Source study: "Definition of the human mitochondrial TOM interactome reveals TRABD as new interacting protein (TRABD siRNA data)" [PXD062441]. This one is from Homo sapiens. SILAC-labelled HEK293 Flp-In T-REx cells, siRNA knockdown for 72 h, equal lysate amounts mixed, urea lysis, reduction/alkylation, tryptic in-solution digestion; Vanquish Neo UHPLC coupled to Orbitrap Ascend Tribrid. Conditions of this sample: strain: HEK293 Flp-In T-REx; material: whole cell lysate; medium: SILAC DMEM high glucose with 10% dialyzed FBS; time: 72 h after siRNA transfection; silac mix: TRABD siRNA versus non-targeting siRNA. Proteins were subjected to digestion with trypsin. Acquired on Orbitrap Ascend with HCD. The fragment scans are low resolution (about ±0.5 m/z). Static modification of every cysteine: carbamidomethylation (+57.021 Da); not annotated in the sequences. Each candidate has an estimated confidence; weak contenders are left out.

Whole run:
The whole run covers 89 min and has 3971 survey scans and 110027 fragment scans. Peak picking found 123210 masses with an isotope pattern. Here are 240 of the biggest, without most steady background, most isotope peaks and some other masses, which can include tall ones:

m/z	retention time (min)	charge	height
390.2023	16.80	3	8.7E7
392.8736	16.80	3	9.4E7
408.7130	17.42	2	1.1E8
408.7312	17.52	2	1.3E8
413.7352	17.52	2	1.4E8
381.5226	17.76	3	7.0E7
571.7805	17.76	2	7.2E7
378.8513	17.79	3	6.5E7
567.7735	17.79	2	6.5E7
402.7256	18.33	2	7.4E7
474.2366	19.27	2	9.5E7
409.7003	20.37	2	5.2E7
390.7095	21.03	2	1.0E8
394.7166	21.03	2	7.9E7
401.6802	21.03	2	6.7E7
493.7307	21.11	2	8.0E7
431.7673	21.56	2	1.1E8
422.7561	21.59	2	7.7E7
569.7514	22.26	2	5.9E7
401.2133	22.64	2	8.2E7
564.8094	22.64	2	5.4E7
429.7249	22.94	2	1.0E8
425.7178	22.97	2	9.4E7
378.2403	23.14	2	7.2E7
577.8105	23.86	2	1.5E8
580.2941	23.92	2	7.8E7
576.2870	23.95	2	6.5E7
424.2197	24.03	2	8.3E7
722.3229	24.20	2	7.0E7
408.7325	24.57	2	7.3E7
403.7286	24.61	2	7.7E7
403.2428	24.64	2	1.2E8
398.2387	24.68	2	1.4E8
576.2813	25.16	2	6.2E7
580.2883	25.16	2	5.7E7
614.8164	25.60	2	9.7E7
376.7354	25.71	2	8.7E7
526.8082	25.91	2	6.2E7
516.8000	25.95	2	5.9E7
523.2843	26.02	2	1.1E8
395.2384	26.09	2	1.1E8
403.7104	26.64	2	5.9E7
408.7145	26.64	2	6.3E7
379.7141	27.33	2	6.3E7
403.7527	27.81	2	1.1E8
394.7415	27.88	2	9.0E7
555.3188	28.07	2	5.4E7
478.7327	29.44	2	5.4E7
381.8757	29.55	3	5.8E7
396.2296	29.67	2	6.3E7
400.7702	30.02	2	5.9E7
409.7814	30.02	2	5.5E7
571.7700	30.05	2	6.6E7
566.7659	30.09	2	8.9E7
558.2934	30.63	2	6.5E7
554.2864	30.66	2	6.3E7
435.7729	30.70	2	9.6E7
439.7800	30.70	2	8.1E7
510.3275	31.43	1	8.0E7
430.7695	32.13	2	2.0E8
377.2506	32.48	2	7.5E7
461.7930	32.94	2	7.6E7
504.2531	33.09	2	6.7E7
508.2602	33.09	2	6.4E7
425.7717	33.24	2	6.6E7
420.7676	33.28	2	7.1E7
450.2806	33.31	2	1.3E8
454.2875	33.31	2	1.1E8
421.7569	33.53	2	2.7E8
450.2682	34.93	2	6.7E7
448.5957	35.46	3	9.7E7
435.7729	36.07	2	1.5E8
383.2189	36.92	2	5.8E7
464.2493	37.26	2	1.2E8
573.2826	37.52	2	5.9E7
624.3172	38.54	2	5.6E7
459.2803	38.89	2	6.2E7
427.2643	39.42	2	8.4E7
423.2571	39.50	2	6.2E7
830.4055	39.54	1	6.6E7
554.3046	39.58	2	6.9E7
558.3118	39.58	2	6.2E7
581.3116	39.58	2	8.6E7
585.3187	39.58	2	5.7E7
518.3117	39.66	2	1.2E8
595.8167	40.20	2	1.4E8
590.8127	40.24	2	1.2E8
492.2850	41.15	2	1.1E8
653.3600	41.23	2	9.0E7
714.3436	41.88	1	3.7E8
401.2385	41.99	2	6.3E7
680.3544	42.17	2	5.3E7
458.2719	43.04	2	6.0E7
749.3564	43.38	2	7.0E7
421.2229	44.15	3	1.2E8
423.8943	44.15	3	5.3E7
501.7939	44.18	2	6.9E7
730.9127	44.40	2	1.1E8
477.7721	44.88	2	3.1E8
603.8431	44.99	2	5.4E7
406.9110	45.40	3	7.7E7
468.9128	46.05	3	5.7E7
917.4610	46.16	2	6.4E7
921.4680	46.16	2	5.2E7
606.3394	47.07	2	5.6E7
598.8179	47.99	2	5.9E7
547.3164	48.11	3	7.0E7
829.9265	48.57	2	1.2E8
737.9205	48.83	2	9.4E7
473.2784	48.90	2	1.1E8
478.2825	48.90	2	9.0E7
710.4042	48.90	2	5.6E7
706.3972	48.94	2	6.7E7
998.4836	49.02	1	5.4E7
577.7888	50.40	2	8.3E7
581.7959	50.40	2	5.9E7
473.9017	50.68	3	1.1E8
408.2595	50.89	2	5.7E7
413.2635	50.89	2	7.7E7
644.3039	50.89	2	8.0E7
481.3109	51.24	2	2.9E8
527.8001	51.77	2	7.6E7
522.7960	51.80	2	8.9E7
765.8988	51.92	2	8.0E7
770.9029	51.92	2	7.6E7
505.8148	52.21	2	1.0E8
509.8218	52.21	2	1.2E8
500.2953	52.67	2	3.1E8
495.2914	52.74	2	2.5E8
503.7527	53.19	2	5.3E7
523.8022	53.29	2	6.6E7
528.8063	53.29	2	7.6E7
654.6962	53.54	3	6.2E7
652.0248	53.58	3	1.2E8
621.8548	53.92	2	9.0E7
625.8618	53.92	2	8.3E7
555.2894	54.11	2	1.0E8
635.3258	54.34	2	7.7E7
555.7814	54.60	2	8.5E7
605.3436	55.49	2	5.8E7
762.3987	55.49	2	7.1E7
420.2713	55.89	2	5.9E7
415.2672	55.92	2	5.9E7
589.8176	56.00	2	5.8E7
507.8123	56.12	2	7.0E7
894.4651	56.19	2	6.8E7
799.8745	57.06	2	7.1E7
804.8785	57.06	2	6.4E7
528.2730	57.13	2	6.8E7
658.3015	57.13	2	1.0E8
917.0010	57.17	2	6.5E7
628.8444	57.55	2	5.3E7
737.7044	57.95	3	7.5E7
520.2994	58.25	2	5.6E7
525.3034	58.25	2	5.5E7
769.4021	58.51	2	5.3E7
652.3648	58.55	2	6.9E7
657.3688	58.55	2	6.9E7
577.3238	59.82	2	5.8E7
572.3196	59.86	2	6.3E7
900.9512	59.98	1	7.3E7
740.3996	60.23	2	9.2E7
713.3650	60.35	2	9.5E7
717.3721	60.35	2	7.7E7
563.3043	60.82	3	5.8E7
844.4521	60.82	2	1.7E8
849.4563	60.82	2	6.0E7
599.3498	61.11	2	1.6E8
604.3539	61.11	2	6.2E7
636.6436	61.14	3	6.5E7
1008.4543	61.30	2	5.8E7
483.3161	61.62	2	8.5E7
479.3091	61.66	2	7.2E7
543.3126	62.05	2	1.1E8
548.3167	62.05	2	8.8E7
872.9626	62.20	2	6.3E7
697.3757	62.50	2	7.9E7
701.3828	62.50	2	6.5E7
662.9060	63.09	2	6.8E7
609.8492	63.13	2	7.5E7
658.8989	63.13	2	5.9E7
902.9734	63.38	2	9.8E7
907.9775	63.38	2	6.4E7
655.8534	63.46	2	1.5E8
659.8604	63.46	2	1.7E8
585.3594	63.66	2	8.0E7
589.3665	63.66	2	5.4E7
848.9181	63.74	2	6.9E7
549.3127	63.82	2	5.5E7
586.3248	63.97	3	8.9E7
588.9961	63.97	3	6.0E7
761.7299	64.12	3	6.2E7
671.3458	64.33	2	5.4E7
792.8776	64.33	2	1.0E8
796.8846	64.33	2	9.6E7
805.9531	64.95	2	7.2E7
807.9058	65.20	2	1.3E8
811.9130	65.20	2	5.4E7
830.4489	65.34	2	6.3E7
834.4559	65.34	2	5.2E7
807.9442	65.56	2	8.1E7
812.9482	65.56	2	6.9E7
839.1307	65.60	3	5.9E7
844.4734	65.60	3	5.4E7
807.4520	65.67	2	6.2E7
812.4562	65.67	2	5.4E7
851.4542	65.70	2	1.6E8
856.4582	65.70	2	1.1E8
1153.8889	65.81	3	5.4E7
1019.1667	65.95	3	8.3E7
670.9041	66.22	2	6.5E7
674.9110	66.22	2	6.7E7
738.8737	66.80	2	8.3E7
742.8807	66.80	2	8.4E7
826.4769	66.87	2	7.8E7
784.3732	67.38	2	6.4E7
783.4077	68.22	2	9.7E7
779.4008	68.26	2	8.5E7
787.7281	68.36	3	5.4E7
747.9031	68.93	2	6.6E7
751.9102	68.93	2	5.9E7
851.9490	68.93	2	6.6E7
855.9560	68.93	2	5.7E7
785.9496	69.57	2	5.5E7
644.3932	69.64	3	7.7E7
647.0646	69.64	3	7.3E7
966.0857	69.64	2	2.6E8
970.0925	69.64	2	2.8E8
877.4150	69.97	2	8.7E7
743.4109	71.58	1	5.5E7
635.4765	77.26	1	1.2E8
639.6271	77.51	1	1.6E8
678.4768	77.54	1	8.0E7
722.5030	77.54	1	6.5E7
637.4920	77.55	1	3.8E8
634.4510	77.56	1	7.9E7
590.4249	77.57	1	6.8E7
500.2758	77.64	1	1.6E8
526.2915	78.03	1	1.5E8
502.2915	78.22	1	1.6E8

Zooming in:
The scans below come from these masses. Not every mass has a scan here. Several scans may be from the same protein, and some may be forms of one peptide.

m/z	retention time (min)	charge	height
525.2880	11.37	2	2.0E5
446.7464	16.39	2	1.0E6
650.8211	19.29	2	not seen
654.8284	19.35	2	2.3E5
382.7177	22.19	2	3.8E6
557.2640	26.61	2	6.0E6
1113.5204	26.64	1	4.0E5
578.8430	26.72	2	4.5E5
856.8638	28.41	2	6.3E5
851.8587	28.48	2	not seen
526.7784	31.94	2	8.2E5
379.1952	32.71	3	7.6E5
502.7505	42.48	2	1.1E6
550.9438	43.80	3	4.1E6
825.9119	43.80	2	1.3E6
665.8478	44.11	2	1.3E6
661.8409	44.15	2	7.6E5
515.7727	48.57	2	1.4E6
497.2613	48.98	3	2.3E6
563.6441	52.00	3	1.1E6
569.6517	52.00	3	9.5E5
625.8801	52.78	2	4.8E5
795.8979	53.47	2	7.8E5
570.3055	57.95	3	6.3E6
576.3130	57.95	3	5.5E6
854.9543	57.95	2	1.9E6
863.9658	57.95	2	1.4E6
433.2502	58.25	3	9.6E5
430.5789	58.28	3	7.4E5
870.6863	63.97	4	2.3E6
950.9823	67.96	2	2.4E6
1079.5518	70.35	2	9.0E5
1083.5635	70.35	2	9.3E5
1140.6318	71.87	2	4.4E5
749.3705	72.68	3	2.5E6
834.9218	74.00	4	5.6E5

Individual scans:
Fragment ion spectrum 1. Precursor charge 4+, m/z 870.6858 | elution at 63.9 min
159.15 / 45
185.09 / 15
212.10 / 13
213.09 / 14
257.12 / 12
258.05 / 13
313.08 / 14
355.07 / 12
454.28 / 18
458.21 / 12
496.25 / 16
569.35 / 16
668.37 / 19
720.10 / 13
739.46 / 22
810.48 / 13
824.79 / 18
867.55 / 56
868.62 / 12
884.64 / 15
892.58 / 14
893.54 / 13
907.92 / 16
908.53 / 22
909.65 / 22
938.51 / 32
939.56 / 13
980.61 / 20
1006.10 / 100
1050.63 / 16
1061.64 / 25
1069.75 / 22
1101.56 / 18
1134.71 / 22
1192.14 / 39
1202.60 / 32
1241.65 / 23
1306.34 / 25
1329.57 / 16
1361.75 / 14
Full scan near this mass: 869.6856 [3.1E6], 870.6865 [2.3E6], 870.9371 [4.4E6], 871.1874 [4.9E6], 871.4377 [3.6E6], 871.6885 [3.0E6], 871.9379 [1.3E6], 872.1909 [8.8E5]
Ion assignments:
159.15: imm W
212.10: y2+
257.12: b2-NH3+
313.08: b3-H2O+
454.28: y4+
569.35: y5+
668.37: y6+
720.10: y14++
739.46: y7+
810.48: y8+
824.79: y16++
867.55: y9+
868.62: y9+ M+1
884.64: y17-H2O++
938.51: y10+
939.56: y10+ M+1
980.61: y27+++ or b9-H2O+
1006.10: y19++
1050.63: y29+++
1101.56: y11+
1134.71: y21++
1192.14: y22++
1202.60: y12+
1241.65: y23++
1306.34: y24++
Match: WSGPLSLQEVDEQPQHPLHVTYAGAAVDELGK[Label:13C(6)15N(2)]
Conf.: near certain, 99%
Source protein: Phosphatidylethanolamine-binding protein 1 (PEBP1, P30086)

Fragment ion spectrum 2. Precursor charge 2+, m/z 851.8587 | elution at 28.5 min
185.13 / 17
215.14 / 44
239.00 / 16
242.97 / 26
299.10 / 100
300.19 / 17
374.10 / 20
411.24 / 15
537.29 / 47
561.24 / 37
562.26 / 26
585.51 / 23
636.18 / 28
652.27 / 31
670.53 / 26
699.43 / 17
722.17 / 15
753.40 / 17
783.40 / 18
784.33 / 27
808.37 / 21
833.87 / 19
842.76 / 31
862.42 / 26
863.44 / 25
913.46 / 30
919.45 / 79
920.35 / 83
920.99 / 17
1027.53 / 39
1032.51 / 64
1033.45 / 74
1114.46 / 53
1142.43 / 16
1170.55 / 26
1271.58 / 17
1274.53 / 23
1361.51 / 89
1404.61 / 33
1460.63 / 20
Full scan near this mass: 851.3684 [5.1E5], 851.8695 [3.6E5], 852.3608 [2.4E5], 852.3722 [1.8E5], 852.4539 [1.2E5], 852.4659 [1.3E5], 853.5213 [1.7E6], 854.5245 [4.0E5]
Ion assignments:
215.14: a2+
242.97: b2+
374.10: y3+
411.24: b4-H2O+
537.29: y4+
561.24: a5+
652.27: y5+
753.40: y6+
842.76: p-H2O++
913.46: y7+
1027.53: y8+
1033.45: b9-H2O+
1114.46: y9+
1274.53: y10+
1361.51: y11+
1460.63: y12+
Match: ELVSCSNCTDYQAR
Conf.: near certain, 99%
Source protein: Serine--tRNA ligase, cytoplasmic (SARS1, P49591)

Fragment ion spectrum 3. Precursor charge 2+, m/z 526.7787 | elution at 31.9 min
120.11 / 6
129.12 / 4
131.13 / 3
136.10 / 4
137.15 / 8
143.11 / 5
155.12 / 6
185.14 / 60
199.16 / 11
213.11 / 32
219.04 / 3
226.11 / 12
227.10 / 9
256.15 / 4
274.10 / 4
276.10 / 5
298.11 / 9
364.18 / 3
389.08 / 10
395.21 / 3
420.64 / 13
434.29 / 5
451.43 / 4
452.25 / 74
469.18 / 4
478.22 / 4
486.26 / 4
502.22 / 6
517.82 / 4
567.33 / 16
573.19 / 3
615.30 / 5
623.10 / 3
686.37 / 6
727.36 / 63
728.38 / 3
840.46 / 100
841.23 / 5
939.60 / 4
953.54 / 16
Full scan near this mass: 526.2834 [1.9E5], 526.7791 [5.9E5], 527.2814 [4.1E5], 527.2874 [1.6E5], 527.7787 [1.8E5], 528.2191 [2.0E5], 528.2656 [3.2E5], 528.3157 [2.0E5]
Ion assignments:
137.15: y1-H2O+
155.12: y1+
185.14: a2+
213.11: b2+
226.11: y2+
364.18: y6++
420.64: y7++
434.29: y4-H2O+
452.25: y4+
486.26: b4+
517.82: p-H2O++
567.33: y5+
727.36: y6+
728.38: y6+ M+1
840.46: y7+
953.54: y8+
Match: VLLCDPEAK[Label:13C(6)15N(2)]
Conf.: near certain, 99%
Source protein: Protein RRP5 homolog (PDCD11, Q14690)

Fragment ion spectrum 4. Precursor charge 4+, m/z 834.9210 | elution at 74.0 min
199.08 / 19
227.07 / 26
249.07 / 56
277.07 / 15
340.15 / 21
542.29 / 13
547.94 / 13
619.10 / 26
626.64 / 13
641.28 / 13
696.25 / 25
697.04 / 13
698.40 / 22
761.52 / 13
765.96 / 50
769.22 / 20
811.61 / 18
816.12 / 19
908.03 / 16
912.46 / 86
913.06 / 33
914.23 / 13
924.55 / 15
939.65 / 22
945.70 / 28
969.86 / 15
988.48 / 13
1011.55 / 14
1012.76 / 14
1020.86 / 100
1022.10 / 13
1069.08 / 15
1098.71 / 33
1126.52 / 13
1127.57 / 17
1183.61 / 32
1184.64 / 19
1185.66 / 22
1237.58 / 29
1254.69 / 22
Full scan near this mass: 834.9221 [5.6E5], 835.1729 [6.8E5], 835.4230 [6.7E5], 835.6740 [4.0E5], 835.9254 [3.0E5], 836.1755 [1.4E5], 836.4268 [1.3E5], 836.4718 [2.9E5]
Ion assignments:
199.08: y3++
249.07: a2+
277.07: b2+
542.29: b9++
698.40: y6+
811.61: y7+
908.03: y24+++
912.46: y16++
924.55: y8+
945.70: y25+++
969.86: y17++
1020.86: y27+++
1127.57: y20++
1183.61: y10+
1184.64: y10+ M+1
1237.58: y11-NH3+
1254.69: y11+
Match: YLPELMAEK[Label:13C(6)15N(2)]DSLDPSFTHAMQLLTAEIEK[Label:13C(6)15N(2)]
Conf.: near certain, 99%
Source protein: KH domain-containing, RNA-binding, signal transduction-associated protein 1 (KHDRBS1, Q07666)

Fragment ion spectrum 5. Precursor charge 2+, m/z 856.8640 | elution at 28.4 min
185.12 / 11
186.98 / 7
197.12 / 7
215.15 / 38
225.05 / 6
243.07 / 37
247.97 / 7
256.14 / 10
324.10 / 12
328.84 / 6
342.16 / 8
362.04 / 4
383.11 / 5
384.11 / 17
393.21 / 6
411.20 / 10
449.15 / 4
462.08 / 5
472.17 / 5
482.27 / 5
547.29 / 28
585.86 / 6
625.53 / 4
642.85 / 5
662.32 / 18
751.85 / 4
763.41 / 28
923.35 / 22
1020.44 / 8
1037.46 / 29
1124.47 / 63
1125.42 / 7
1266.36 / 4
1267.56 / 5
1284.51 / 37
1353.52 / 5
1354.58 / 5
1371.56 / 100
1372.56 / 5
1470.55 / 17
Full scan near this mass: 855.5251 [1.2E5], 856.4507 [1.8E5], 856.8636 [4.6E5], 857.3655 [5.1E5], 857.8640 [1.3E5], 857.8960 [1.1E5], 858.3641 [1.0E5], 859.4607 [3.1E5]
Relative to scan 2, this peptide measures about 10.01 Da heavier. The peaks in common include scan 2's b2+. Moved by the same mass: scan 2's y3+ to 384.11, y4+ to 547.29, y5+ to 662.32, y6+ to 763.41, y7+ to 923.35.
Ion assignments:
185.12: y1+
215.15: a2+
225.05: b2-H2O+
243.07: b2+
256.14: y2+
324.10: b3-H2O+
342.16: b3+
384.11: y3+
411.20: b4-H2O+
462.08: y7++
547.29: y4+
642.85: y10++
662.32: y5+
763.41: y6+
923.35: y7+
1020.44: y8-NH3+
1037.46: y8+
1124.47: y9+
1125.42: y9+ M+1
1266.36: y10-H2O+
1267.56: y10-NH3+
1284.51: y10+
1353.52: y11-H2O+
1354.58: y11-NH3+
1371.56: y11+
1372.56: y11+ M+1
1470.55: y12+
Match: ELVSCSNCTDYQAR[Label:13C(6)15N(4)]
Conf.: near certain, 99%
Source protein: Serine--tRNA ligase, cytoplasmic (SARS1, P49591)

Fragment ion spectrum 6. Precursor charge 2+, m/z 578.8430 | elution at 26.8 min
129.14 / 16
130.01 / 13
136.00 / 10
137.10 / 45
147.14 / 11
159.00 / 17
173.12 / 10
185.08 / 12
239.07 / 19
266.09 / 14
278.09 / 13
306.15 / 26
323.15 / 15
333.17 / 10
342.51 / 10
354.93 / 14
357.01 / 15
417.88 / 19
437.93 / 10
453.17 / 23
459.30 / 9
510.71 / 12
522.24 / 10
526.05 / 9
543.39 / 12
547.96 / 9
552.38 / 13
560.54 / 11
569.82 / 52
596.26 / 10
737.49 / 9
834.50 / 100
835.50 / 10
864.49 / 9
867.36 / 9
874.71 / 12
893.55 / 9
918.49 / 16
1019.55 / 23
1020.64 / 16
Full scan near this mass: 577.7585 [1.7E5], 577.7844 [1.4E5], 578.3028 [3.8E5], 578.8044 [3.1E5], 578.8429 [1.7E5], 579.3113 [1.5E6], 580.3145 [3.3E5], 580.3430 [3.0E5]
Ion assignments:
137.10: y1-H2O+
159.00: imm W
306.15: b2-NH3+
323.15: b2+
417.88: y7++
437.93: b7++
569.82: p-H2O++
737.49: y6+
834.50: y7+
835.50: y7+ M+1
874.71: b7+
Match: K[Label:13C(6)15N(2)]WPQQVVQK[Label:13C(6)15N(2)]
Conf.: near certain, 99%
Source protein: High mobility group protein HMGI-C (HMGA2, P52926)

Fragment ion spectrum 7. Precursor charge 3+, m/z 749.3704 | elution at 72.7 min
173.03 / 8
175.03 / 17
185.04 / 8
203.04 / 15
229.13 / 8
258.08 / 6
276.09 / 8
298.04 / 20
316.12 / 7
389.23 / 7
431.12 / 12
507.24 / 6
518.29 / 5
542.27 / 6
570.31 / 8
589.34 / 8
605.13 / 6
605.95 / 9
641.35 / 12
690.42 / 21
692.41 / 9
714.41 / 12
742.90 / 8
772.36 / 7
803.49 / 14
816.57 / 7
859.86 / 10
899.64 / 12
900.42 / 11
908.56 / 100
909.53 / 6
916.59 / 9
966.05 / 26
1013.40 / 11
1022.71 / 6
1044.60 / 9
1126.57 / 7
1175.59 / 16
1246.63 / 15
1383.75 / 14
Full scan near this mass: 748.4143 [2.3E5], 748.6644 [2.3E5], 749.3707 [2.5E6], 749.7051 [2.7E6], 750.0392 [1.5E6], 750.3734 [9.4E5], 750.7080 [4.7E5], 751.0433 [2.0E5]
Ion assignments:
175.03: a2+
185.04: b2-H2O+
203.04: b2+
258.08: y2-H2O+
276.09: y2+
316.12: b3+
389.23: y3+
431.12: b4+
518.29: y4+
589.34: y5+
605.95: y16+++
690.42: y6+
692.41: y12++
742.90: y13++
803.49: y7+
816.57: y14++
859.86: y15++
899.64: y16-H2O++ or y8-NH3+
908.56: y16++
916.59: y8+
966.05: y17++
1022.71: y18++
1044.60: y9+
1175.59: y10+
1246.63: y11+
1383.75: y12+
Match: DSLDPSFTHAMQLLTAEIEK
Conf.: near certain, 99%
Source protein: KH domain-containing, RNA-binding, signal transduction-associated protein 1 (KHDRBS1, Q07666)

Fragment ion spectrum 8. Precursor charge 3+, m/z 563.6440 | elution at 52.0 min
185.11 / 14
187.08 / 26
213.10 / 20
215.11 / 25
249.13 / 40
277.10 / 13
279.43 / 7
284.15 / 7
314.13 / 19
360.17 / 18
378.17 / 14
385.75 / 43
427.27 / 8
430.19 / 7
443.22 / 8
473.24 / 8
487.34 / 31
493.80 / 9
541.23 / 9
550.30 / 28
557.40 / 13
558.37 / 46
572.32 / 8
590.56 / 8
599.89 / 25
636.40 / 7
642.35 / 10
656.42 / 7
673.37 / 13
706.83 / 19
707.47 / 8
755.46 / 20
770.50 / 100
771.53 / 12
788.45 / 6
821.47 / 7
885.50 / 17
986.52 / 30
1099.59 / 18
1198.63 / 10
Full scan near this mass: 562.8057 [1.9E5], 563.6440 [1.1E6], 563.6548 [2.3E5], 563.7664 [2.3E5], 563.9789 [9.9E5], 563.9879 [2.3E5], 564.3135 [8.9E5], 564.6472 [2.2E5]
Ion assignments:
249.13: a2+
277.10: b2+
360.17: b3-H2O+
378.17: b3+
385.75: y7++
443.22: y8++
473.24: b4-H2O+
487.34: y4+
493.80: y9++
541.23: y5-NH3+ or y10-H2O++
550.30: y10++
557.40: b10-H2O++
558.37: y5+
572.32: b5-H2O+
590.56: b5+
599.89: y11++
673.37: y6+
706.83: y13++
770.50: y7+
771.53: y7+ M+1
788.45: y14++
885.50: y8+
986.52: y9+
1099.59: y10+
1198.63: y11+
Match: LYTLVLTDPDAPSRK
Conf.: near certain, 99%
Source protein: Phosphatidylethanolamine-binding protein 1 (PEBP1, P30086)

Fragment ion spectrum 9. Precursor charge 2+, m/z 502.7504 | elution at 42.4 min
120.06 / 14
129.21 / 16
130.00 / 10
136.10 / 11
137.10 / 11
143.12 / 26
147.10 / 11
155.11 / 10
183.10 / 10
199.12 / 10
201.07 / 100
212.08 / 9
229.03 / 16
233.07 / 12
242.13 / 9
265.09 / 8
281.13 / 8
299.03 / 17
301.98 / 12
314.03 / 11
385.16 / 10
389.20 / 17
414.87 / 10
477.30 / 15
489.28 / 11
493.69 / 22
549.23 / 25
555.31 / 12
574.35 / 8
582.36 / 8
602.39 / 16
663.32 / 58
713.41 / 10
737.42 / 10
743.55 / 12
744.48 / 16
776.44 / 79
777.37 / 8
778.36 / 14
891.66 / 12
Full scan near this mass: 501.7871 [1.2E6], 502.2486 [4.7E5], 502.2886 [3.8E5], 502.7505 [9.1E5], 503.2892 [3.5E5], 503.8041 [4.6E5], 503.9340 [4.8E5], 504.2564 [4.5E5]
Ion assignments:
120.06: imm F
137.10: y1-H2O+
155.11: y1+
201.07: a2+
229.03: b2+
301.98: y2+
314.03: a3+
389.20: y3+
493.69: p-H2O++
549.23: y4+
663.32: y5+
776.44: y6+
777.37: y6+ M+1
Match: DLLNCSFK[Label:13C(6)15N(2)]
Conf.: near certain, 99%
Source protein: Nicotinamide phosphoribosyltransferase (NAMPT, P43490)

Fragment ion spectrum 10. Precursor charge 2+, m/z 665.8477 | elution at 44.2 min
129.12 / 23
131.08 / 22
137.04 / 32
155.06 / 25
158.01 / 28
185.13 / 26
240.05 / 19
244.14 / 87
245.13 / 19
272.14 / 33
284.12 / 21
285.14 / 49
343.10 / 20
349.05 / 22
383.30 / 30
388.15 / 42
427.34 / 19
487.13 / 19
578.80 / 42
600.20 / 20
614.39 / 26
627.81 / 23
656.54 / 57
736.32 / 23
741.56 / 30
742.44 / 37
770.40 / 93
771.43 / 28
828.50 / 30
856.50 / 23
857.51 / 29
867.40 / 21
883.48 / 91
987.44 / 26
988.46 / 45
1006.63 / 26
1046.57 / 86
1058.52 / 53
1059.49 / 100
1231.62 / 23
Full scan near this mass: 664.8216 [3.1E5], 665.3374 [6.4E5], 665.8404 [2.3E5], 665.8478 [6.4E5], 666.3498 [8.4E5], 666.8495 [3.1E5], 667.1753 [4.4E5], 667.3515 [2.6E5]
Ion assignments:
129.12: a2+
137.04: y1-H2O+
155.06: y1+
284.12: y2+
285.14: b3+
383.30: y3+
770.40: y6+
771.43: y6+ M+1
883.48: y7+
1046.57: y8+
1231.62: y10+
Match: VGQYLNCIVEK[Label:13C(6)15N(2)]
Conf.: near certain, 99%
Source protein: Protein RRP5 homolog (PDCD11, Q14690)

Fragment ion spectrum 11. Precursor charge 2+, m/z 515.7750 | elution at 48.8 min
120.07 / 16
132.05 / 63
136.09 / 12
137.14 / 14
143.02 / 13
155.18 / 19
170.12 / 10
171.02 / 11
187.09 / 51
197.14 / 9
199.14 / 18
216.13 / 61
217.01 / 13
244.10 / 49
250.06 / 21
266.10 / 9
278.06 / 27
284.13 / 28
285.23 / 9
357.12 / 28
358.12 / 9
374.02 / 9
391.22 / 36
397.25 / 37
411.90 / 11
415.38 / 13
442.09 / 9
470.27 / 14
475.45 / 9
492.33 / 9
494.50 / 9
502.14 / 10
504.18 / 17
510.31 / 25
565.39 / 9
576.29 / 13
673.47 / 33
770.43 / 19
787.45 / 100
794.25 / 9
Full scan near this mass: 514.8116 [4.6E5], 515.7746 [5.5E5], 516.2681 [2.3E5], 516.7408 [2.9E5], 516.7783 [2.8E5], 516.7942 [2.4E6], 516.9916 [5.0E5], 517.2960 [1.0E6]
Ion assignments:
136.09: imm Y
137.14: y1-H2O+
155.18: y1+
216.13: a2+
244.10: b2+
284.13: y2+
358.12: b3+
397.25: y3+
492.33: y4-H2O+
504.18: b4-NH3+
510.31: y4+
673.47: y5+
770.43: y6-NH3+
787.45: y6+
Match: GWNYILEK[Label:13C(6)15N(2)]
Conf.: near certain, 99%
Source protein: Nicotinamide phosphoribosyltransferase (NAMPT, P43490)

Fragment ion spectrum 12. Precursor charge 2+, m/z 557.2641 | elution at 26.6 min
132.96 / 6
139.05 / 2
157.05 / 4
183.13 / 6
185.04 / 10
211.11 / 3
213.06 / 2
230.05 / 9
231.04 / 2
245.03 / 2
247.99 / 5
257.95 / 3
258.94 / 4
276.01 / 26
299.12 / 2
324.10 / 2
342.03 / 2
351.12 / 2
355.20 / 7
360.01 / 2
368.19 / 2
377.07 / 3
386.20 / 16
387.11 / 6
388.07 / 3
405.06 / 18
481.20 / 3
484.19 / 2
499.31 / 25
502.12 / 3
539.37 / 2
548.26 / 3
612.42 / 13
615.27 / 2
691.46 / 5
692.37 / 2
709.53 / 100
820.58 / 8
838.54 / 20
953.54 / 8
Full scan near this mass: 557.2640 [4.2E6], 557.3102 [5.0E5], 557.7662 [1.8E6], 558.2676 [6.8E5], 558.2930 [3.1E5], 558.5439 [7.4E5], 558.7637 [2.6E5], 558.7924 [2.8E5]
Ion assignments:
132.96: a1+
185.04: y1+
247.99: a2+
257.95: b2-H2O+
276.01: b2+
299.12: y2+
355.20: y6++
377.07: a3+
386.20: y3+
405.06: b3+
481.20: y4-H2O+
484.19: b4-H2O+
499.31: y4+
502.12: b4+
548.26: p-H2O++
612.42: y5+
615.27: b5+
691.46: y6-H2O+
709.53: y6+
820.58: y7-H2O+
838.54: y7+
953.54: y8+
Match: CDEPILSNR[Label:13C(6)15N(4)]
Conf.: near certain, 99%
Source protein: Phosphatidylethanolamine-binding protein 1 (PEBP1, P30086)

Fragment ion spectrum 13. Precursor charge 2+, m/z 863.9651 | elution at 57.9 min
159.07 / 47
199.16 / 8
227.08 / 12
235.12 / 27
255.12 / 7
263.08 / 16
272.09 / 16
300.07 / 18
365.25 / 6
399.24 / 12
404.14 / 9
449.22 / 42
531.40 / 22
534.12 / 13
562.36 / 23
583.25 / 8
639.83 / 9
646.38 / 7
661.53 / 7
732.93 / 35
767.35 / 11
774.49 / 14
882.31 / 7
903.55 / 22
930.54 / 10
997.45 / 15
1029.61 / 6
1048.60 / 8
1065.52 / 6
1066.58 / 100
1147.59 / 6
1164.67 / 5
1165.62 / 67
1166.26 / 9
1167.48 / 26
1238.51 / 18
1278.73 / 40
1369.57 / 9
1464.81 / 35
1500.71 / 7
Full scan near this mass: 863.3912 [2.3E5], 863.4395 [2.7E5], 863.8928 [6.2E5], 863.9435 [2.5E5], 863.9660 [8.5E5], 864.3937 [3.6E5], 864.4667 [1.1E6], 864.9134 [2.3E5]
Ion assignments:
159.07: imm W
235.12: a2+
263.08: b2+
365.25: y3+
449.22: b3+
531.40: y4+
562.36: b4+
583.25: y9++
639.83: y10++
646.38: y5+
661.53: b5+
732.93: y11++
774.49: y6+
903.55: y7+
1048.60: y8-H2O+
1066.58: y8+
1147.59: y9-H2O+
1165.62: y9+
1278.73: y10+
1464.81: y11+
Match: YVWLVYEQDR[Label:13C(6)15N(4)]PLK[Label:13C(6)15N(2)]
Conf.: near certain, 99%
Source protein: Phosphatidylethanolamine-binding protein 1 (PEBP1, P30086)

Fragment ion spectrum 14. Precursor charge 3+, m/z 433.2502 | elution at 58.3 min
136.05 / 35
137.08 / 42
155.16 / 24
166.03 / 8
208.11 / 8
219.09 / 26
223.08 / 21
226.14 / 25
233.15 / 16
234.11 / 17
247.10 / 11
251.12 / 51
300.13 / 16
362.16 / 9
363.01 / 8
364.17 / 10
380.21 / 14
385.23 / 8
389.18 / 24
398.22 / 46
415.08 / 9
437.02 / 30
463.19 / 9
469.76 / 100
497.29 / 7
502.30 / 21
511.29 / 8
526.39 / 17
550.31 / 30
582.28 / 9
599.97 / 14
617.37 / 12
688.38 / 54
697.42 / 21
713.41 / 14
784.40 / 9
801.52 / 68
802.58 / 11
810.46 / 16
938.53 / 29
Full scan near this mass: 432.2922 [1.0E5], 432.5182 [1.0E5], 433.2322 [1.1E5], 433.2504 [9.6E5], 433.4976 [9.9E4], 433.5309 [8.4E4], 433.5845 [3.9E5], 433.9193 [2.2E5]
Ion assignments:
136.05: imm Y
137.08: y1-H2O+
155.16: y1+
208.11: y2-H2O+
219.09: a2+
226.14: y2+
247.10: b2+
300.13: y5-H2O++
389.18: y3+
469.76: y8++
497.29: b4+
502.30: y4+
526.39: y9++
599.97: y10++
617.37: y5+
688.38: y6+
784.40: y7-NH3+
801.52: y7+
802.58: y7+ M+1
938.53: y8+
Match: VFLHLADIYAK[Label:13C(6)15N(2)]
Conf.: near certain, 99%
Source protein: Protein RRP5 homolog (PDCD11, Q14690)

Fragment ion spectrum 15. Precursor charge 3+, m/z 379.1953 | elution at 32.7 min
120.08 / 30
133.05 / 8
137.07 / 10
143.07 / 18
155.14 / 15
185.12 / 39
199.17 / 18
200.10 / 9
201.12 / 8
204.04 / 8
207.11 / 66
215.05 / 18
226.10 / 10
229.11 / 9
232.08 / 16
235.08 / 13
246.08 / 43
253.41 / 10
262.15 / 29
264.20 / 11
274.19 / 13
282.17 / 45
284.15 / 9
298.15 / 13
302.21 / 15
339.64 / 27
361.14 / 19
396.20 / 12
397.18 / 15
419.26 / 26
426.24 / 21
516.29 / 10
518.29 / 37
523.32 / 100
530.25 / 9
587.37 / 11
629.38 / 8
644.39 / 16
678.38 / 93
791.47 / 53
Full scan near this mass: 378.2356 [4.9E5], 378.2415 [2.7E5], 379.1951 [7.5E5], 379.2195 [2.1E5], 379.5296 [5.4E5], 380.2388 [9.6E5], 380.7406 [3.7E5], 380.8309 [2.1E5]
Ion assignments:
185.12: y1+
204.04: a2+
232.08: b2+
264.20: y2-H2O+
282.17: y2+
339.64: y5++
396.20: y6++
419.26: y3+
518.29: y4+
678.38: y5+
791.47: y6+
Match: ACILCVHPR[Label:13C(6)15N(4)]
Conf.: near certain, 99%
Source protein: Protein RRP5 homolog (PDCD11, Q14690)

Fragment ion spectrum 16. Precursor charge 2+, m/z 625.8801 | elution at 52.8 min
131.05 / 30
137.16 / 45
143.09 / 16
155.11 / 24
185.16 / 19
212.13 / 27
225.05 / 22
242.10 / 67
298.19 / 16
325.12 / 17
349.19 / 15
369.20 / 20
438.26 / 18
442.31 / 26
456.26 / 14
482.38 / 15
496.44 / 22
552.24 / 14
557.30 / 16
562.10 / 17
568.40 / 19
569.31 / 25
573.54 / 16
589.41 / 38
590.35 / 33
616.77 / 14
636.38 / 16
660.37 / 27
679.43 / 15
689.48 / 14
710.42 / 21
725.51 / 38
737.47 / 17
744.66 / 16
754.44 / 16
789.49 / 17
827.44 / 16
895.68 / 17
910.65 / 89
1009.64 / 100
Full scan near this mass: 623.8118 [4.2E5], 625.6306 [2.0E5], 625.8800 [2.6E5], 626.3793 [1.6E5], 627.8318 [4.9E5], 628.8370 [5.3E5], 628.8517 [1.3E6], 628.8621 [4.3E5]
Ion assignments:
137.16: y1-H2O+
155.11: y1+
225.05: b2-NH3+
242.10: b2+
369.20: y3+
482.38: y4+
496.44: y10-H2O++
552.24: y5-NH3+
569.31: y5+
616.77: p-H2O++
725.51: y7+
910.65: y9+
1009.64: y10+
Match: LQVGQGVSLTLK[Label:13C(6)15N(2)]
Conf.: near certain, 99%
Source protein: Protein RRP5 homolog (PDCD11, Q14690)

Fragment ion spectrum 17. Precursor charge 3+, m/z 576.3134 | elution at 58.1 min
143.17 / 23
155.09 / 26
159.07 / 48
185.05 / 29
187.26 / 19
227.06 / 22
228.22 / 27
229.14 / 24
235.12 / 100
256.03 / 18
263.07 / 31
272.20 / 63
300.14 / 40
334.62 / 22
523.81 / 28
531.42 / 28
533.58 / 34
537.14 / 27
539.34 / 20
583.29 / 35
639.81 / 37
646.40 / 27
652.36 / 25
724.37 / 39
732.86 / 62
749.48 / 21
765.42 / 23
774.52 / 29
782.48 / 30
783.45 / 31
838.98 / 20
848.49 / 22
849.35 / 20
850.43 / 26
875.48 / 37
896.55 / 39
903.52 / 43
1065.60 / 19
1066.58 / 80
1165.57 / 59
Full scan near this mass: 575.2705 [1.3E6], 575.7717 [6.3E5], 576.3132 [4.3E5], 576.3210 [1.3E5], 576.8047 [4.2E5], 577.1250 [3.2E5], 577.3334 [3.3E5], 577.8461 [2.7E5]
Same neutral mass as scan 13, in a different charge state and at about the same time. Recurring here: that scan's y5+, y6+, y7+, y8+, y9+, y9++, y10++ and y11++.
Ion assignments:
155.09: y1+
159.07: imm W
235.12: a2+
263.07: b2+
531.42: y4+
533.58: y8++
583.29: y9++
639.81: y10++
646.40: y5+
732.86: y11++
774.52: y6+
782.48: y12++
903.52: y7+
1066.58: y8+
1165.57: y9+
Match: YVWLVYEQDR[Label:13C(6)15N(4)]PLK[Label:13C(6)15N(2)]
Conf.: near certain, 99%
Source protein: Phosphatidylethanolamine-binding protein 1 (PEBP1, P30086)

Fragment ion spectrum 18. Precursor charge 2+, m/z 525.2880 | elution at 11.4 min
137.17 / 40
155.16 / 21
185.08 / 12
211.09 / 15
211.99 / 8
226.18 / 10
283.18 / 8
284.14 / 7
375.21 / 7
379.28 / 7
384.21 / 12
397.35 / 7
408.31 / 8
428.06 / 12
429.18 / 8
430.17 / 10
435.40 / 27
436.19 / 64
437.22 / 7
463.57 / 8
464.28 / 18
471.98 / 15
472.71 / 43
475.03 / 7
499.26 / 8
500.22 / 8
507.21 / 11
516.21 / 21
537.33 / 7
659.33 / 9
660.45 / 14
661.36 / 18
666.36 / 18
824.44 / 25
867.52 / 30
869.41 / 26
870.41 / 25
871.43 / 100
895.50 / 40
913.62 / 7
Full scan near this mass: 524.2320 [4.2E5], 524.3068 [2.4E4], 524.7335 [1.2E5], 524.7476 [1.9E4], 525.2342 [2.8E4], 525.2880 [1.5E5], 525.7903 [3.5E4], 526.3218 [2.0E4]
Ion assignments:
137.17: y1-H2O+
155.16: y1+
226.18: y2+
283.18: y3+
375.21: b6-H2O++
384.21: y4+
408.31: b3+
516.21: p-H2O++
537.33: b4+
666.36: b5+
824.44: b7+
867.52: a8+
895.50: b8+
Match: R[Label:13C(6)15N(4)]LQEETGAK[Label:13C(6)15N(2)]
Conf.: near certain, 99%
Source protein: KH domain-containing, RNA-binding, signal transduction-associated protein 1 (KHDRBS1, Q07666) (or a close relative)

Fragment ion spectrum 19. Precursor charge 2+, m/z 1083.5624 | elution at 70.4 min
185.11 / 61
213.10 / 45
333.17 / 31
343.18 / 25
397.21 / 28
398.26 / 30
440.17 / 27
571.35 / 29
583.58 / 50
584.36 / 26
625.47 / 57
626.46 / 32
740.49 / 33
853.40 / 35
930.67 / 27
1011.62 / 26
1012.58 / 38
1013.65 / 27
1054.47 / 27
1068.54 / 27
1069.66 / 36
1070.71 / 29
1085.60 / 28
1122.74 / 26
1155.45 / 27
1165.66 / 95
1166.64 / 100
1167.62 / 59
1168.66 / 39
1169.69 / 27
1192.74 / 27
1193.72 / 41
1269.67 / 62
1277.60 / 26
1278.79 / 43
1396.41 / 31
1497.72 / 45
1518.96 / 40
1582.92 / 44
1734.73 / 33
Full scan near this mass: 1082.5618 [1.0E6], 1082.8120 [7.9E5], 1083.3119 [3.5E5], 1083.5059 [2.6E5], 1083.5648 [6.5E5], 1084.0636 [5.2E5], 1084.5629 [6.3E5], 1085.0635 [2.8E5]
Ion assignments:
185.11: a2+
213.10: b2+
343.18: y3+
398.26: b4+
571.35: y5+
1011.62: b10+
1054.47: y9+
1155.45: y10+
1269.67: y11+
1497.72: y13+
Match: VIQGDGVDINTLQEIVEGMK[Label:13C(6)15N(2)]
Conf.: very likely, 90%
Source protein: Nicotinamide phosphoribosyltransferase (NAMPT, P43490)

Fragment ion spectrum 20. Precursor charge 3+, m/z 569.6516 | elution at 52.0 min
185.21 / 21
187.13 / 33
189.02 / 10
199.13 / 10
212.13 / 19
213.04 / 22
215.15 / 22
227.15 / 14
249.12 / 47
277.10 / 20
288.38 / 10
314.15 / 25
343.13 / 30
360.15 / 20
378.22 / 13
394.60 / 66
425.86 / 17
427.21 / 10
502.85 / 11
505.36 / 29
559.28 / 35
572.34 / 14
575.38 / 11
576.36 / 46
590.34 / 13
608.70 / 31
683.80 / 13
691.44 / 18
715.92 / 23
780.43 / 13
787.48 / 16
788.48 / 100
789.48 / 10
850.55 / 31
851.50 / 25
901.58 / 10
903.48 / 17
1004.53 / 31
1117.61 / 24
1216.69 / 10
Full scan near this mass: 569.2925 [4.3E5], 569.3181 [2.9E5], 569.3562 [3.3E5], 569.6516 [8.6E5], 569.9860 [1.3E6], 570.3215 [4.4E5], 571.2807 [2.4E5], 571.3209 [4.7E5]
Against scan 8, the neutral mass is about 18.02 Da heavier. Recurring here: that scan's b2+, b3+ and b5+. Moved by the same mass, divided by the ion's charge: scan 8's y4+ to 505.36, y5+ to 576.36, y6+ to 691.44, y7+ to 788.48, y7++ to 394.60.
Ion assignments:
249.12: a2+
277.10: b2+
360.15: b3-H2O+
378.22: b3+
394.60: y7++
502.85: y9++
505.36: y4+
559.28: y10++
572.34: b5-H2O+
576.36: y5+
590.34: b5+
608.70: y11++
691.44: y6+
715.92: y13++
788.48: y7+
789.48: y7+ M+1
903.48: y8+
1004.53: y9+
1117.61: y10+
1216.69: y11+
Match: LYTLVLTDPDAPSR[Label:13C(6)15N(4)]K[Label:13C(6)15N(2)]
Conf.: near certain, 99%
Source protein: Phosphatidylethanolamine-binding protein 1 (PEBP1, P30086)

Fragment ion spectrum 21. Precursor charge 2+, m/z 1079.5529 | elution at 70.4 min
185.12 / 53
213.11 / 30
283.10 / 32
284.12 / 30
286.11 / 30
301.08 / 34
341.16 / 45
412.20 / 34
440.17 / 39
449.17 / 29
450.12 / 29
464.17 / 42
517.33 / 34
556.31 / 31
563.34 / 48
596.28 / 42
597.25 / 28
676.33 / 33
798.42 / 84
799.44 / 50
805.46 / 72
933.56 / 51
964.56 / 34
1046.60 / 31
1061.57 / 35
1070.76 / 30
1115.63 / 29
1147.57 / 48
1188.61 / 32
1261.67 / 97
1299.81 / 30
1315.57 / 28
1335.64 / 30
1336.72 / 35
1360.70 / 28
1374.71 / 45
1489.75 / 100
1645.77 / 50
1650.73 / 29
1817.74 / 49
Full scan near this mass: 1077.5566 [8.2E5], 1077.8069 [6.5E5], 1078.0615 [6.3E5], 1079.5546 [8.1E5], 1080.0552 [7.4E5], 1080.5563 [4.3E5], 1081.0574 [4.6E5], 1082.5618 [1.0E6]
Relative to scan 19, this peptide measures about 8.02 Da lighter. Recurring here: that scan's b2+. Moved by the same mass: scan 19's y5+ to 563.34, y9+ to 1046.60, y10+ to 1147.57, y11+ to 1261.67, y13+ to 1489.75.
Ion assignments:
185.12: a2+
213.11: b2+
341.16: b3+
464.17: y4+
563.34: y5+
676.33: y6+
805.46: y7+
933.56: y8+
1046.60: y9+
1070.76: p-H2O++
1147.57: y10+
1261.67: y11+
1335.64: b13-H2O+
1374.71: y12+
1489.75: y13+
1645.77: y15+
1817.74: y17+
Match: VIQGDGVDINTLQEIVEGMK
Conf.: near certain, 99%
Source protein: Nicotinamide phosphoribosyltransferase (NAMPT, P43490)

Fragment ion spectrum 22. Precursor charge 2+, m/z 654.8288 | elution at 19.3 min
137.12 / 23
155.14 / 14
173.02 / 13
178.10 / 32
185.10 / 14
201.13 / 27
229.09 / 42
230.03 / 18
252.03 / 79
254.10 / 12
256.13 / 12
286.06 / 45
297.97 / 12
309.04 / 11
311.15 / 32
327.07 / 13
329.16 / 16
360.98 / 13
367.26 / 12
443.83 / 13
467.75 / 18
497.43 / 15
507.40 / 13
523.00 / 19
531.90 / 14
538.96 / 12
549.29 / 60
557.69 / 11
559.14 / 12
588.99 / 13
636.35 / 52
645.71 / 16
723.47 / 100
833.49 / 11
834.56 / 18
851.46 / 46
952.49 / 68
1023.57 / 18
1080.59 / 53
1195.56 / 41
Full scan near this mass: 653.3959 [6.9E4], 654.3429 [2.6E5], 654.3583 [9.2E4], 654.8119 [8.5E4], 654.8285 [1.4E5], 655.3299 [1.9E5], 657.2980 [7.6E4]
Ion assignments:
137.12: y1-H2O+
155.14: y1+
201.13: a2+
229.09: b2+
252.03: y2+
286.06: b3+
329.16: a4+
467.75: y9-H2O++
531.90: y11-H2O++
549.29: y5+
636.35: y6+
645.71: p-H2O++
723.47: y7+
833.49: y8-H2O+
851.46: y8+
952.49: y9+
1023.57: y10+
1080.59: y11+
1195.56: y12+
Match: IDGATQSSPAEPK[Label:13C(6)15N(2)]
Conf.: near certain, 99%
Source protein: Leucine-rich repeat flightless-interacting protein 1 (LRRFIP1, Q32MZ4)

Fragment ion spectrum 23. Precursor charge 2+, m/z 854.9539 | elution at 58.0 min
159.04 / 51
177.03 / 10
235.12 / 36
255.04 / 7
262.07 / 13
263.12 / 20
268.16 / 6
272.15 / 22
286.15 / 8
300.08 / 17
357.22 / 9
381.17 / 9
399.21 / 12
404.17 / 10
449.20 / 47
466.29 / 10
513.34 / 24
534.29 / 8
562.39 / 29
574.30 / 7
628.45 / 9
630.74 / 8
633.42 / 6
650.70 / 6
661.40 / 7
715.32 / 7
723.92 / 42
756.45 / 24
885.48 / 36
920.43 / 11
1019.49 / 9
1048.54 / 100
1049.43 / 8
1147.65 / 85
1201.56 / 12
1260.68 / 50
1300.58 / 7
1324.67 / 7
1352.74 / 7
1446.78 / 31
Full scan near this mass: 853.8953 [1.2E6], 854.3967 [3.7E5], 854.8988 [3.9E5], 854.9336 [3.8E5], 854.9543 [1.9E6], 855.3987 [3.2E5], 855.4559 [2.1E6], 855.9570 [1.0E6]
Relative to scan 13, this peptide measures about 18.02 Da lighter. The peaks in common include that scan's b2+, b3+, b4+ and b5+. Shifted by that mass: scan 13's y4+ to 513.34, y5+ to 628.45, y6+ to 756.45, y7+ to 885.48, y8+ to 1048.54.
Ion assignments:
159.04: imm W
235.12: a2+
263.12: b2+
357.22: y3+
449.20: b3+
513.34: y4+
534.29: a4+
562.39: b4+
574.30: y9++
628.45: y5+
630.74: y10++
633.42: a5+
661.40: b5+
723.92: y11++
756.45: y6+
885.48: y7+
1048.54: y8+
1049.43: y8+ M+1
1147.65: y9+
1260.68: y10+
1324.67: a10+
1352.74: b10+
1446.78: y11+
Match: YVWLVYEQDRPLK
Conf.: near certain, 99%
Source protein: Phosphatidylethanolamine-binding protein 1 (PEBP1, P30086)

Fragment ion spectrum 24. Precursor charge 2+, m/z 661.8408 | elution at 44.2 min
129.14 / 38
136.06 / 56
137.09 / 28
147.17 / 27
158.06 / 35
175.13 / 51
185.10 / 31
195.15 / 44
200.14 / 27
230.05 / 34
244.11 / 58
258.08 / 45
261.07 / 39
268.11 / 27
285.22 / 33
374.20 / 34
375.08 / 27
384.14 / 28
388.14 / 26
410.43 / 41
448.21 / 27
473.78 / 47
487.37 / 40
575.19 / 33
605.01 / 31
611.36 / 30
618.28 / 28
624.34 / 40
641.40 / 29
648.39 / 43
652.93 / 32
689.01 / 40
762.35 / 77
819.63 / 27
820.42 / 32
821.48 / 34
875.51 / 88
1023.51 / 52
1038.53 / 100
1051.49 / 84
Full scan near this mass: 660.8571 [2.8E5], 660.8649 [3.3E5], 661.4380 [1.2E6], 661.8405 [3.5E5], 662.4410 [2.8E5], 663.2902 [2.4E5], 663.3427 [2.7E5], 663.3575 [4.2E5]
Compared with scan 10, the neutral mass is about 8.01 Da lighter. Recurring here: scan 10's b3+. Shifted by that mass: that scan's y1+ to 147.17, y6+ to 762.35, y7+ to 875.51, y8+ to 1038.53.
Ion assignments:
129.14: a2+
136.06: imm Y
147.17: y1+
268.11: b3-NH3+
285.22: b3+
448.21: b4+
648.39: y5+
652.93: p-H2O++
762.35: y6+
875.51: y7+
1038.53: y8+
Match: VGQYLNCIVEK
Conf.: near certain, 99%
Source protein: Protein RRP5 homolog (PDCD11, Q14690)

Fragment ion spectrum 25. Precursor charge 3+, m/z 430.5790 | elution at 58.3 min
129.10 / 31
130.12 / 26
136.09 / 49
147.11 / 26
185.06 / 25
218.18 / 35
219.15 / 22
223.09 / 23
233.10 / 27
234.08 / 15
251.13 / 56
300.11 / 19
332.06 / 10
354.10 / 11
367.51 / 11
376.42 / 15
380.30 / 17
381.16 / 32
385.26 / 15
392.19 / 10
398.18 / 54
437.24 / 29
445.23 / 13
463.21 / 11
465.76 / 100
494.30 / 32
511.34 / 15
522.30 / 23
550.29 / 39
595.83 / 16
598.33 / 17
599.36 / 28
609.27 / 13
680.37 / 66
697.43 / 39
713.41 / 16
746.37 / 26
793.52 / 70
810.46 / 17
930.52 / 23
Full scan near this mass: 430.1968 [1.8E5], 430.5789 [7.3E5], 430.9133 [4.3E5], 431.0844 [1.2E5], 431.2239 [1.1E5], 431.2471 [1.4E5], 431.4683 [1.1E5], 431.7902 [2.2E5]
Relative to scan 14, the neutral mass is about 8.01 Da lighter. Shifted by that mass: that scan's y1+ to 147.11, y2+ to 218.18, y3+ to 381.16, y4+ to 494.30, y5+ to 609.27.
Ion assignments:
129.10: y1-H2O+
136.09: imm Y
147.11: y1+
218.18: y2+
381.16: y3+
465.76: y8++
494.30: y4+
522.30: y9++
595.83: y10++
609.27: y5+
680.37: y6+
793.52: y7+
930.52: y8+
Match: VFLHLADIYAK
Conf.: near certain, 99%
Source protein: Protein RRP5 homolog (PDCD11, Q14690)

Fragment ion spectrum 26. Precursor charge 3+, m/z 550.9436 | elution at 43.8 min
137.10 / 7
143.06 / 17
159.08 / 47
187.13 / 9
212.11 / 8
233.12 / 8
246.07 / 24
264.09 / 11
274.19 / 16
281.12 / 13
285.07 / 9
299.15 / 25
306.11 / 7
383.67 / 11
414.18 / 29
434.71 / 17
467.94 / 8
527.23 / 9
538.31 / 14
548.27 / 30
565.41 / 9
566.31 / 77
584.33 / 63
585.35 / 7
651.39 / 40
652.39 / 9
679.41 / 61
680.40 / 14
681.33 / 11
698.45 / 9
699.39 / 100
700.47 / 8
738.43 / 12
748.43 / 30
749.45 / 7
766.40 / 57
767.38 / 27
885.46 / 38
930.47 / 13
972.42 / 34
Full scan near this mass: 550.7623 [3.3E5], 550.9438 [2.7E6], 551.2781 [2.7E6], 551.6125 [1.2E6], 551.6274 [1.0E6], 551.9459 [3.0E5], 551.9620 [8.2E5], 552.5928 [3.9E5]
Ion assignments:
137.10: y1-H2O+
159.08: imm W
212.11: y2+
264.09: b2-NH3+ or y5++
281.12: b2+
299.15: y3+
383.67: b7++
414.18: y4+
467.94: b8-H2O++
527.23: y5+
538.31: a5+
548.27: b5-H2O+
566.31: b5+
584.33: y6+
585.35: y6+ M+1
651.39: a6+
679.41: b6+
680.40: b6+ M+1
699.39: y7+
700.47: y7+ M+1
748.43: b7-H2O+
749.45: b7-H2O+ M+1
766.40: b7+
767.38: b7+ M+1
885.46: y8+
972.42: y9+
Match: NR[Label:13C(6)15N(4)]PTSISWDGLDSGK[Label:13C(6)15N(2)]
Conf.: near certain, 99%
Source protein: Phosphatidylethanolamine-binding protein 1 (PEBP1, P30086)

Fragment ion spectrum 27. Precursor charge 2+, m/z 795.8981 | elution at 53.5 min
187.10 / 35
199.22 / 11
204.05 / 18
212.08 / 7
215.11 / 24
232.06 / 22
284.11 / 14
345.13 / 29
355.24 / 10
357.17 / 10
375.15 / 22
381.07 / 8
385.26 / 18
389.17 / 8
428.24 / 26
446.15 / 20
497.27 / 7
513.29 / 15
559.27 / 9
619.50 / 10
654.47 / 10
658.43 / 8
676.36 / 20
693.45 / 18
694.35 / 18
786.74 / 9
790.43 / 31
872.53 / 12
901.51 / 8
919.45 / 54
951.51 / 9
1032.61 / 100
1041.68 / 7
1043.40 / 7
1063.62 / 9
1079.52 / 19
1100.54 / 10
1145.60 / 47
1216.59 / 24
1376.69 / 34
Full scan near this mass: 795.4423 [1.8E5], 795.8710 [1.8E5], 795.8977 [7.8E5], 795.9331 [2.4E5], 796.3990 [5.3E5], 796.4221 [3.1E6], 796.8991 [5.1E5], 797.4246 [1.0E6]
Ion assignments:
187.10: a2+
215.11: b2+
284.11: y2+
357.17: b3-H2O+
375.15: b3+
385.26: y3+
428.24: b4-H2O+
446.15: b4+
513.29: y4+
559.27: b5+
654.47: b6-H2O+
658.43: y5-H2O+
676.36: y5+
786.74: p-H2O++
790.43: y6+
901.51: y7-H2O+
919.45: y7+
1032.61: y8+
1145.60: y9+
1216.59: y10+
1376.69: y11+
Match: TICAILENYQTEK[Label:13C(6)15N(2)]
Conf.: near certain, 99%
Source protein: Serine--tRNA ligase, cytoplasmic (SARS1, P49591)

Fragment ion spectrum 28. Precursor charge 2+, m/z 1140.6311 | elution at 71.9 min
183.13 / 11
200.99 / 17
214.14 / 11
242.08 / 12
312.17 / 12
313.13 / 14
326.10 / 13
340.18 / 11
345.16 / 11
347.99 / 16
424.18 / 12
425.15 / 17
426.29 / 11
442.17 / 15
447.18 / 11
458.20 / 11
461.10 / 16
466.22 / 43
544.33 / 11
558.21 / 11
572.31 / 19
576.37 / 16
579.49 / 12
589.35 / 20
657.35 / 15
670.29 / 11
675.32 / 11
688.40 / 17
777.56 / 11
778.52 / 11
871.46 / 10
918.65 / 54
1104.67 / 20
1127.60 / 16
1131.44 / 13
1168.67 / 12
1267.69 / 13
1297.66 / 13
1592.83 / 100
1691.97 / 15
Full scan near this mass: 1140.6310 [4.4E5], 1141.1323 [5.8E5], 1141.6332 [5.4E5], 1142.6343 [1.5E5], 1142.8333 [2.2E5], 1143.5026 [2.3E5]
Ion assignments:
214.14: a2+
242.08: b2+
313.13: b3+
424.18: b4-H2O+
425.15: b4-NH3+
442.17: b4+
466.22: y4+
572.31: b5-NH3+
579.49: y5+
589.35: b5+
670.29: b6-H2O+
688.40: b6+
918.65: y8+
1104.67: y10+
1131.44: p-H2O++
1267.69: y11+
1592.83: y14+
1691.97: y15+
Match: QLAEFVPLDYSVPIEIPTIK[Label:13C(6)15N(2)]
Conf.: near certain, 99%
Source protein: Large ribosomal subunit protein mL65 (MRPS30, Q9NP92)

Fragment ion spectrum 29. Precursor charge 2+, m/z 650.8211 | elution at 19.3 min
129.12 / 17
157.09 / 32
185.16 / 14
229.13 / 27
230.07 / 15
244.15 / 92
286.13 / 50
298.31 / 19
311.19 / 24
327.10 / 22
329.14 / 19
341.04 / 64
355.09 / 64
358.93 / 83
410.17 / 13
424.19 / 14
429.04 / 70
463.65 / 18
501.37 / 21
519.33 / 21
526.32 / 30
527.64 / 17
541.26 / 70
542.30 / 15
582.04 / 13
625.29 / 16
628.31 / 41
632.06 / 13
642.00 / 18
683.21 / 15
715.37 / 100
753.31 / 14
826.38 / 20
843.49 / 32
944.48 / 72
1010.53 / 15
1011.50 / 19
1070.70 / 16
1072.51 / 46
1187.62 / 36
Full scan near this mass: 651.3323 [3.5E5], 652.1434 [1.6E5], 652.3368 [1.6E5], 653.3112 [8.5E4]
Relative to scan 22, the neutral mass is about 8.02 Da lighter. Recurring here: scan 22's b2+ and b3+. Moved by the same mass: scan 22's y2+ to 244.15, y5+ to 541.26, y6+ to 628.31, y7+ to 715.37, y8+ to 843.49.
Ion assignments:
129.12: y1-H2O+
229.13: b2+
244.15: y2+
286.13: b3+
329.14: a4+
541.26: y5+
542.30: y5+ M+1
628.31: y6+
642.00: p-H2O++
715.37: y7+
826.38: y8-NH3+
843.49: y8+
944.48: y9+
1072.51: y11+
1187.62: y12+
Match: IDGATQSSPAEPK
Conf.: near certain, 99%
Source protein: Leucine-rich repeat flightless-interacting protein 1 (LRRFIP1, Q32MZ4)

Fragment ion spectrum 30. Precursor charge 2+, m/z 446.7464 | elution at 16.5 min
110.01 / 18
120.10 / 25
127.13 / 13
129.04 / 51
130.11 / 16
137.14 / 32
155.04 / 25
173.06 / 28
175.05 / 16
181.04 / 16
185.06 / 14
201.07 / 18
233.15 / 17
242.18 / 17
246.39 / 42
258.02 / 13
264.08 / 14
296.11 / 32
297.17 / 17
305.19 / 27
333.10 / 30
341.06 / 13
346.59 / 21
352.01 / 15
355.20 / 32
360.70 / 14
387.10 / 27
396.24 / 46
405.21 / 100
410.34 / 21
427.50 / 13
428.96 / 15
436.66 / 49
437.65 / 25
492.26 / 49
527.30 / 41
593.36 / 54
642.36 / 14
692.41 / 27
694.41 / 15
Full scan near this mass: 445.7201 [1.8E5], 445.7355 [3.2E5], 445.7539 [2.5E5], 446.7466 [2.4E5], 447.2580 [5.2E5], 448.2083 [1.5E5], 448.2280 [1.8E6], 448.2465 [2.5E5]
Ion assignments:
110.01: imm H
173.06: a2+
185.06: y1+
201.07: b2+
242.18: y2+
355.20: y3+
492.26: y4+
593.36: y5+
692.41: y6+
Match: EAVTHIGR[Label:13C(6)15N(4)]
Conf.: near certain, 99%
Source protein: Eukaryotic translation initiation factor 4E (EIF4E, P06730)

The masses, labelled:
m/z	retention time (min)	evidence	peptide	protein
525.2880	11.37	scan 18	R[Label:13C(6)15N(4)]LQEETGAK[Label:13C(6)15N(2)]	KHDRBS1 (or a close relative)
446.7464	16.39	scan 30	EAVTHIGR[Label:13C(6)15N(4)]	EIF4E
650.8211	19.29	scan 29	IDGATQSSPAEPK	LRRFIP1
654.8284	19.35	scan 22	IDGATQSSPAEPK[Label:13C(6)15N(2)]	LRRFIP1
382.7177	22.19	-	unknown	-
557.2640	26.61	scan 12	CDEPILSNR[Label:13C(6)15N(4)]	PEBP1
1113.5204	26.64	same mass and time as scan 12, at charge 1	CDEPILSNR[Label:13C(6)15N(4)]	PEBP1
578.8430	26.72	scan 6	K[Label:13C(6)15N(2)]WPQQVVQK[Label:13C(6)15N(2)]	HMGA2
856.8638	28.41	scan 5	ELVSCSNCTDYQAR[Label:13C(6)15N(4)]	SARS1
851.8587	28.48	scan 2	ELVSCSNCTDYQAR	SARS1
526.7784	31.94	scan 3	VLLCDPEAK[Label:13C(6)15N(2)]	PDCD11
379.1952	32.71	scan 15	ACILCVHPR[Label:13C(6)15N(4)]	PDCD11
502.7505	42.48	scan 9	DLLNCSFK[Label:13C(6)15N(2)]	NAMPT
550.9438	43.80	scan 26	NR[Label:13C(6)15N(4)]PTSISWDGLDSGK[Label:13C(6)15N(2)]	PEBP1
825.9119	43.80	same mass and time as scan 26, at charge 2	NR[Label:13C(6)15N(4)]PTSISWDGLDSGK[Label:13C(6)15N(2)]	PEBP1
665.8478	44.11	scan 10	VGQYLNCIVEK[Label:13C(6)15N(2)]	PDCD11
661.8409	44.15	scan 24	VGQYLNCIVEK	PDCD11
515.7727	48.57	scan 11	GWNYILEK[Label:13C(6)15N(2)]	NAMPT
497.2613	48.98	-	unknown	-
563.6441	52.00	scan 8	LYTLVLTDPDAPSRK	PEBP1
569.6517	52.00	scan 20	LYTLVLTDPDAPSR[Label:13C(6)15N(4)]K[Label:13C(6)15N(2)]	PEBP1
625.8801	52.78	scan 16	LQVGQGVSLTLK[Label:13C(6)15N(2)]	PDCD11
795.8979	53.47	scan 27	TICAILENYQTEK[Label:13C(6)15N(2)]	SARS1
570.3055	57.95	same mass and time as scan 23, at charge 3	YVWLVYEQDRPLK	PEBP1
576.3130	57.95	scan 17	YVWLVYEQDR[Label:13C(6)15N(4)]PLK[Label:13C(6)15N(2)]	PEBP1
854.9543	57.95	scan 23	YVWLVYEQDRPLK	PEBP1
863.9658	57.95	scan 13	YVWLVYEQDR[Label:13C(6)15N(4)]PLK[Label:13C(6)15N(2)]	PEBP1
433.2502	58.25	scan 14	VFLHLADIYAK[Label:13C(6)15N(2)]	PDCD11
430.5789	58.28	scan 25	VFLHLADIYAK	PDCD11
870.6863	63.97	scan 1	WSGPLSLQEVDEQPQHPLHVTYAGAAVDELGK[Label:13C(6)15N(2)]	PEBP1
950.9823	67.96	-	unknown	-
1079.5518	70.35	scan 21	VIQGDGVDINTLQEIVEGMK	NAMPT
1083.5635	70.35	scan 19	VIQGDGVDINTLQEIVEGMK[Label:13C(6)15N(2)]	NAMPT
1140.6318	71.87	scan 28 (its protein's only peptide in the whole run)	QLAEFVPLDYSVPIEIPTIK[Label:13C(6)15N(2)]	MRPS30 (rests on one peptide)
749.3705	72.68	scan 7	DSLDPSFTHAMQLLTAEIEK	KHDRBS1
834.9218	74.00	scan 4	YLPELMAEK[Label:13C(6)15N(2)]DSLDPSFTHAMQLLTAEIEK[Label:13C(6)15N(2)]	KHDRBS1

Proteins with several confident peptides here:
- Scans 1, 8, 12, 13, 17, 20, 23 and 26: 5 peptides of Phosphatidylethanolamine-binding protein 1 (PEBP1, P30086). These scans cover residues 8-39, 48-77 and 120-141 of its 187 residues.
- Scans 2, 5 and 27: 2 peptides of Serine--tRNA ligase, cytoplasmic (SARS1, P49591). These scans cover residues 391-404 and 436-448 of its 514 residues.
- Scans 3, 10, 14, 15, 16, 24 and 25: 5 peptides of Protein RRP5 homolog (PDCD11, Q14690). These scans cover residues 235-245, 329-337, 507-515, 970-981 and 1693-1703 of its 1871 residues.
- Scans 4, 7 and 18: 3 peptides of KH domain-containing, RNA-binding, signal transduction-associated protein 1 (KHDRBS1, Q07666). These scans cover residues 103-131 and 186-194 of its 443 residues. 1 of the peptides could also come from a close relative.
- Scans 9, 11, 19 and 21: 3 peptides of Nicotinamide phosphoribosyltransferase (NAMPT, P43490). These scans cover residues 100-107, 350-369 and 393-400 of its 491 residues.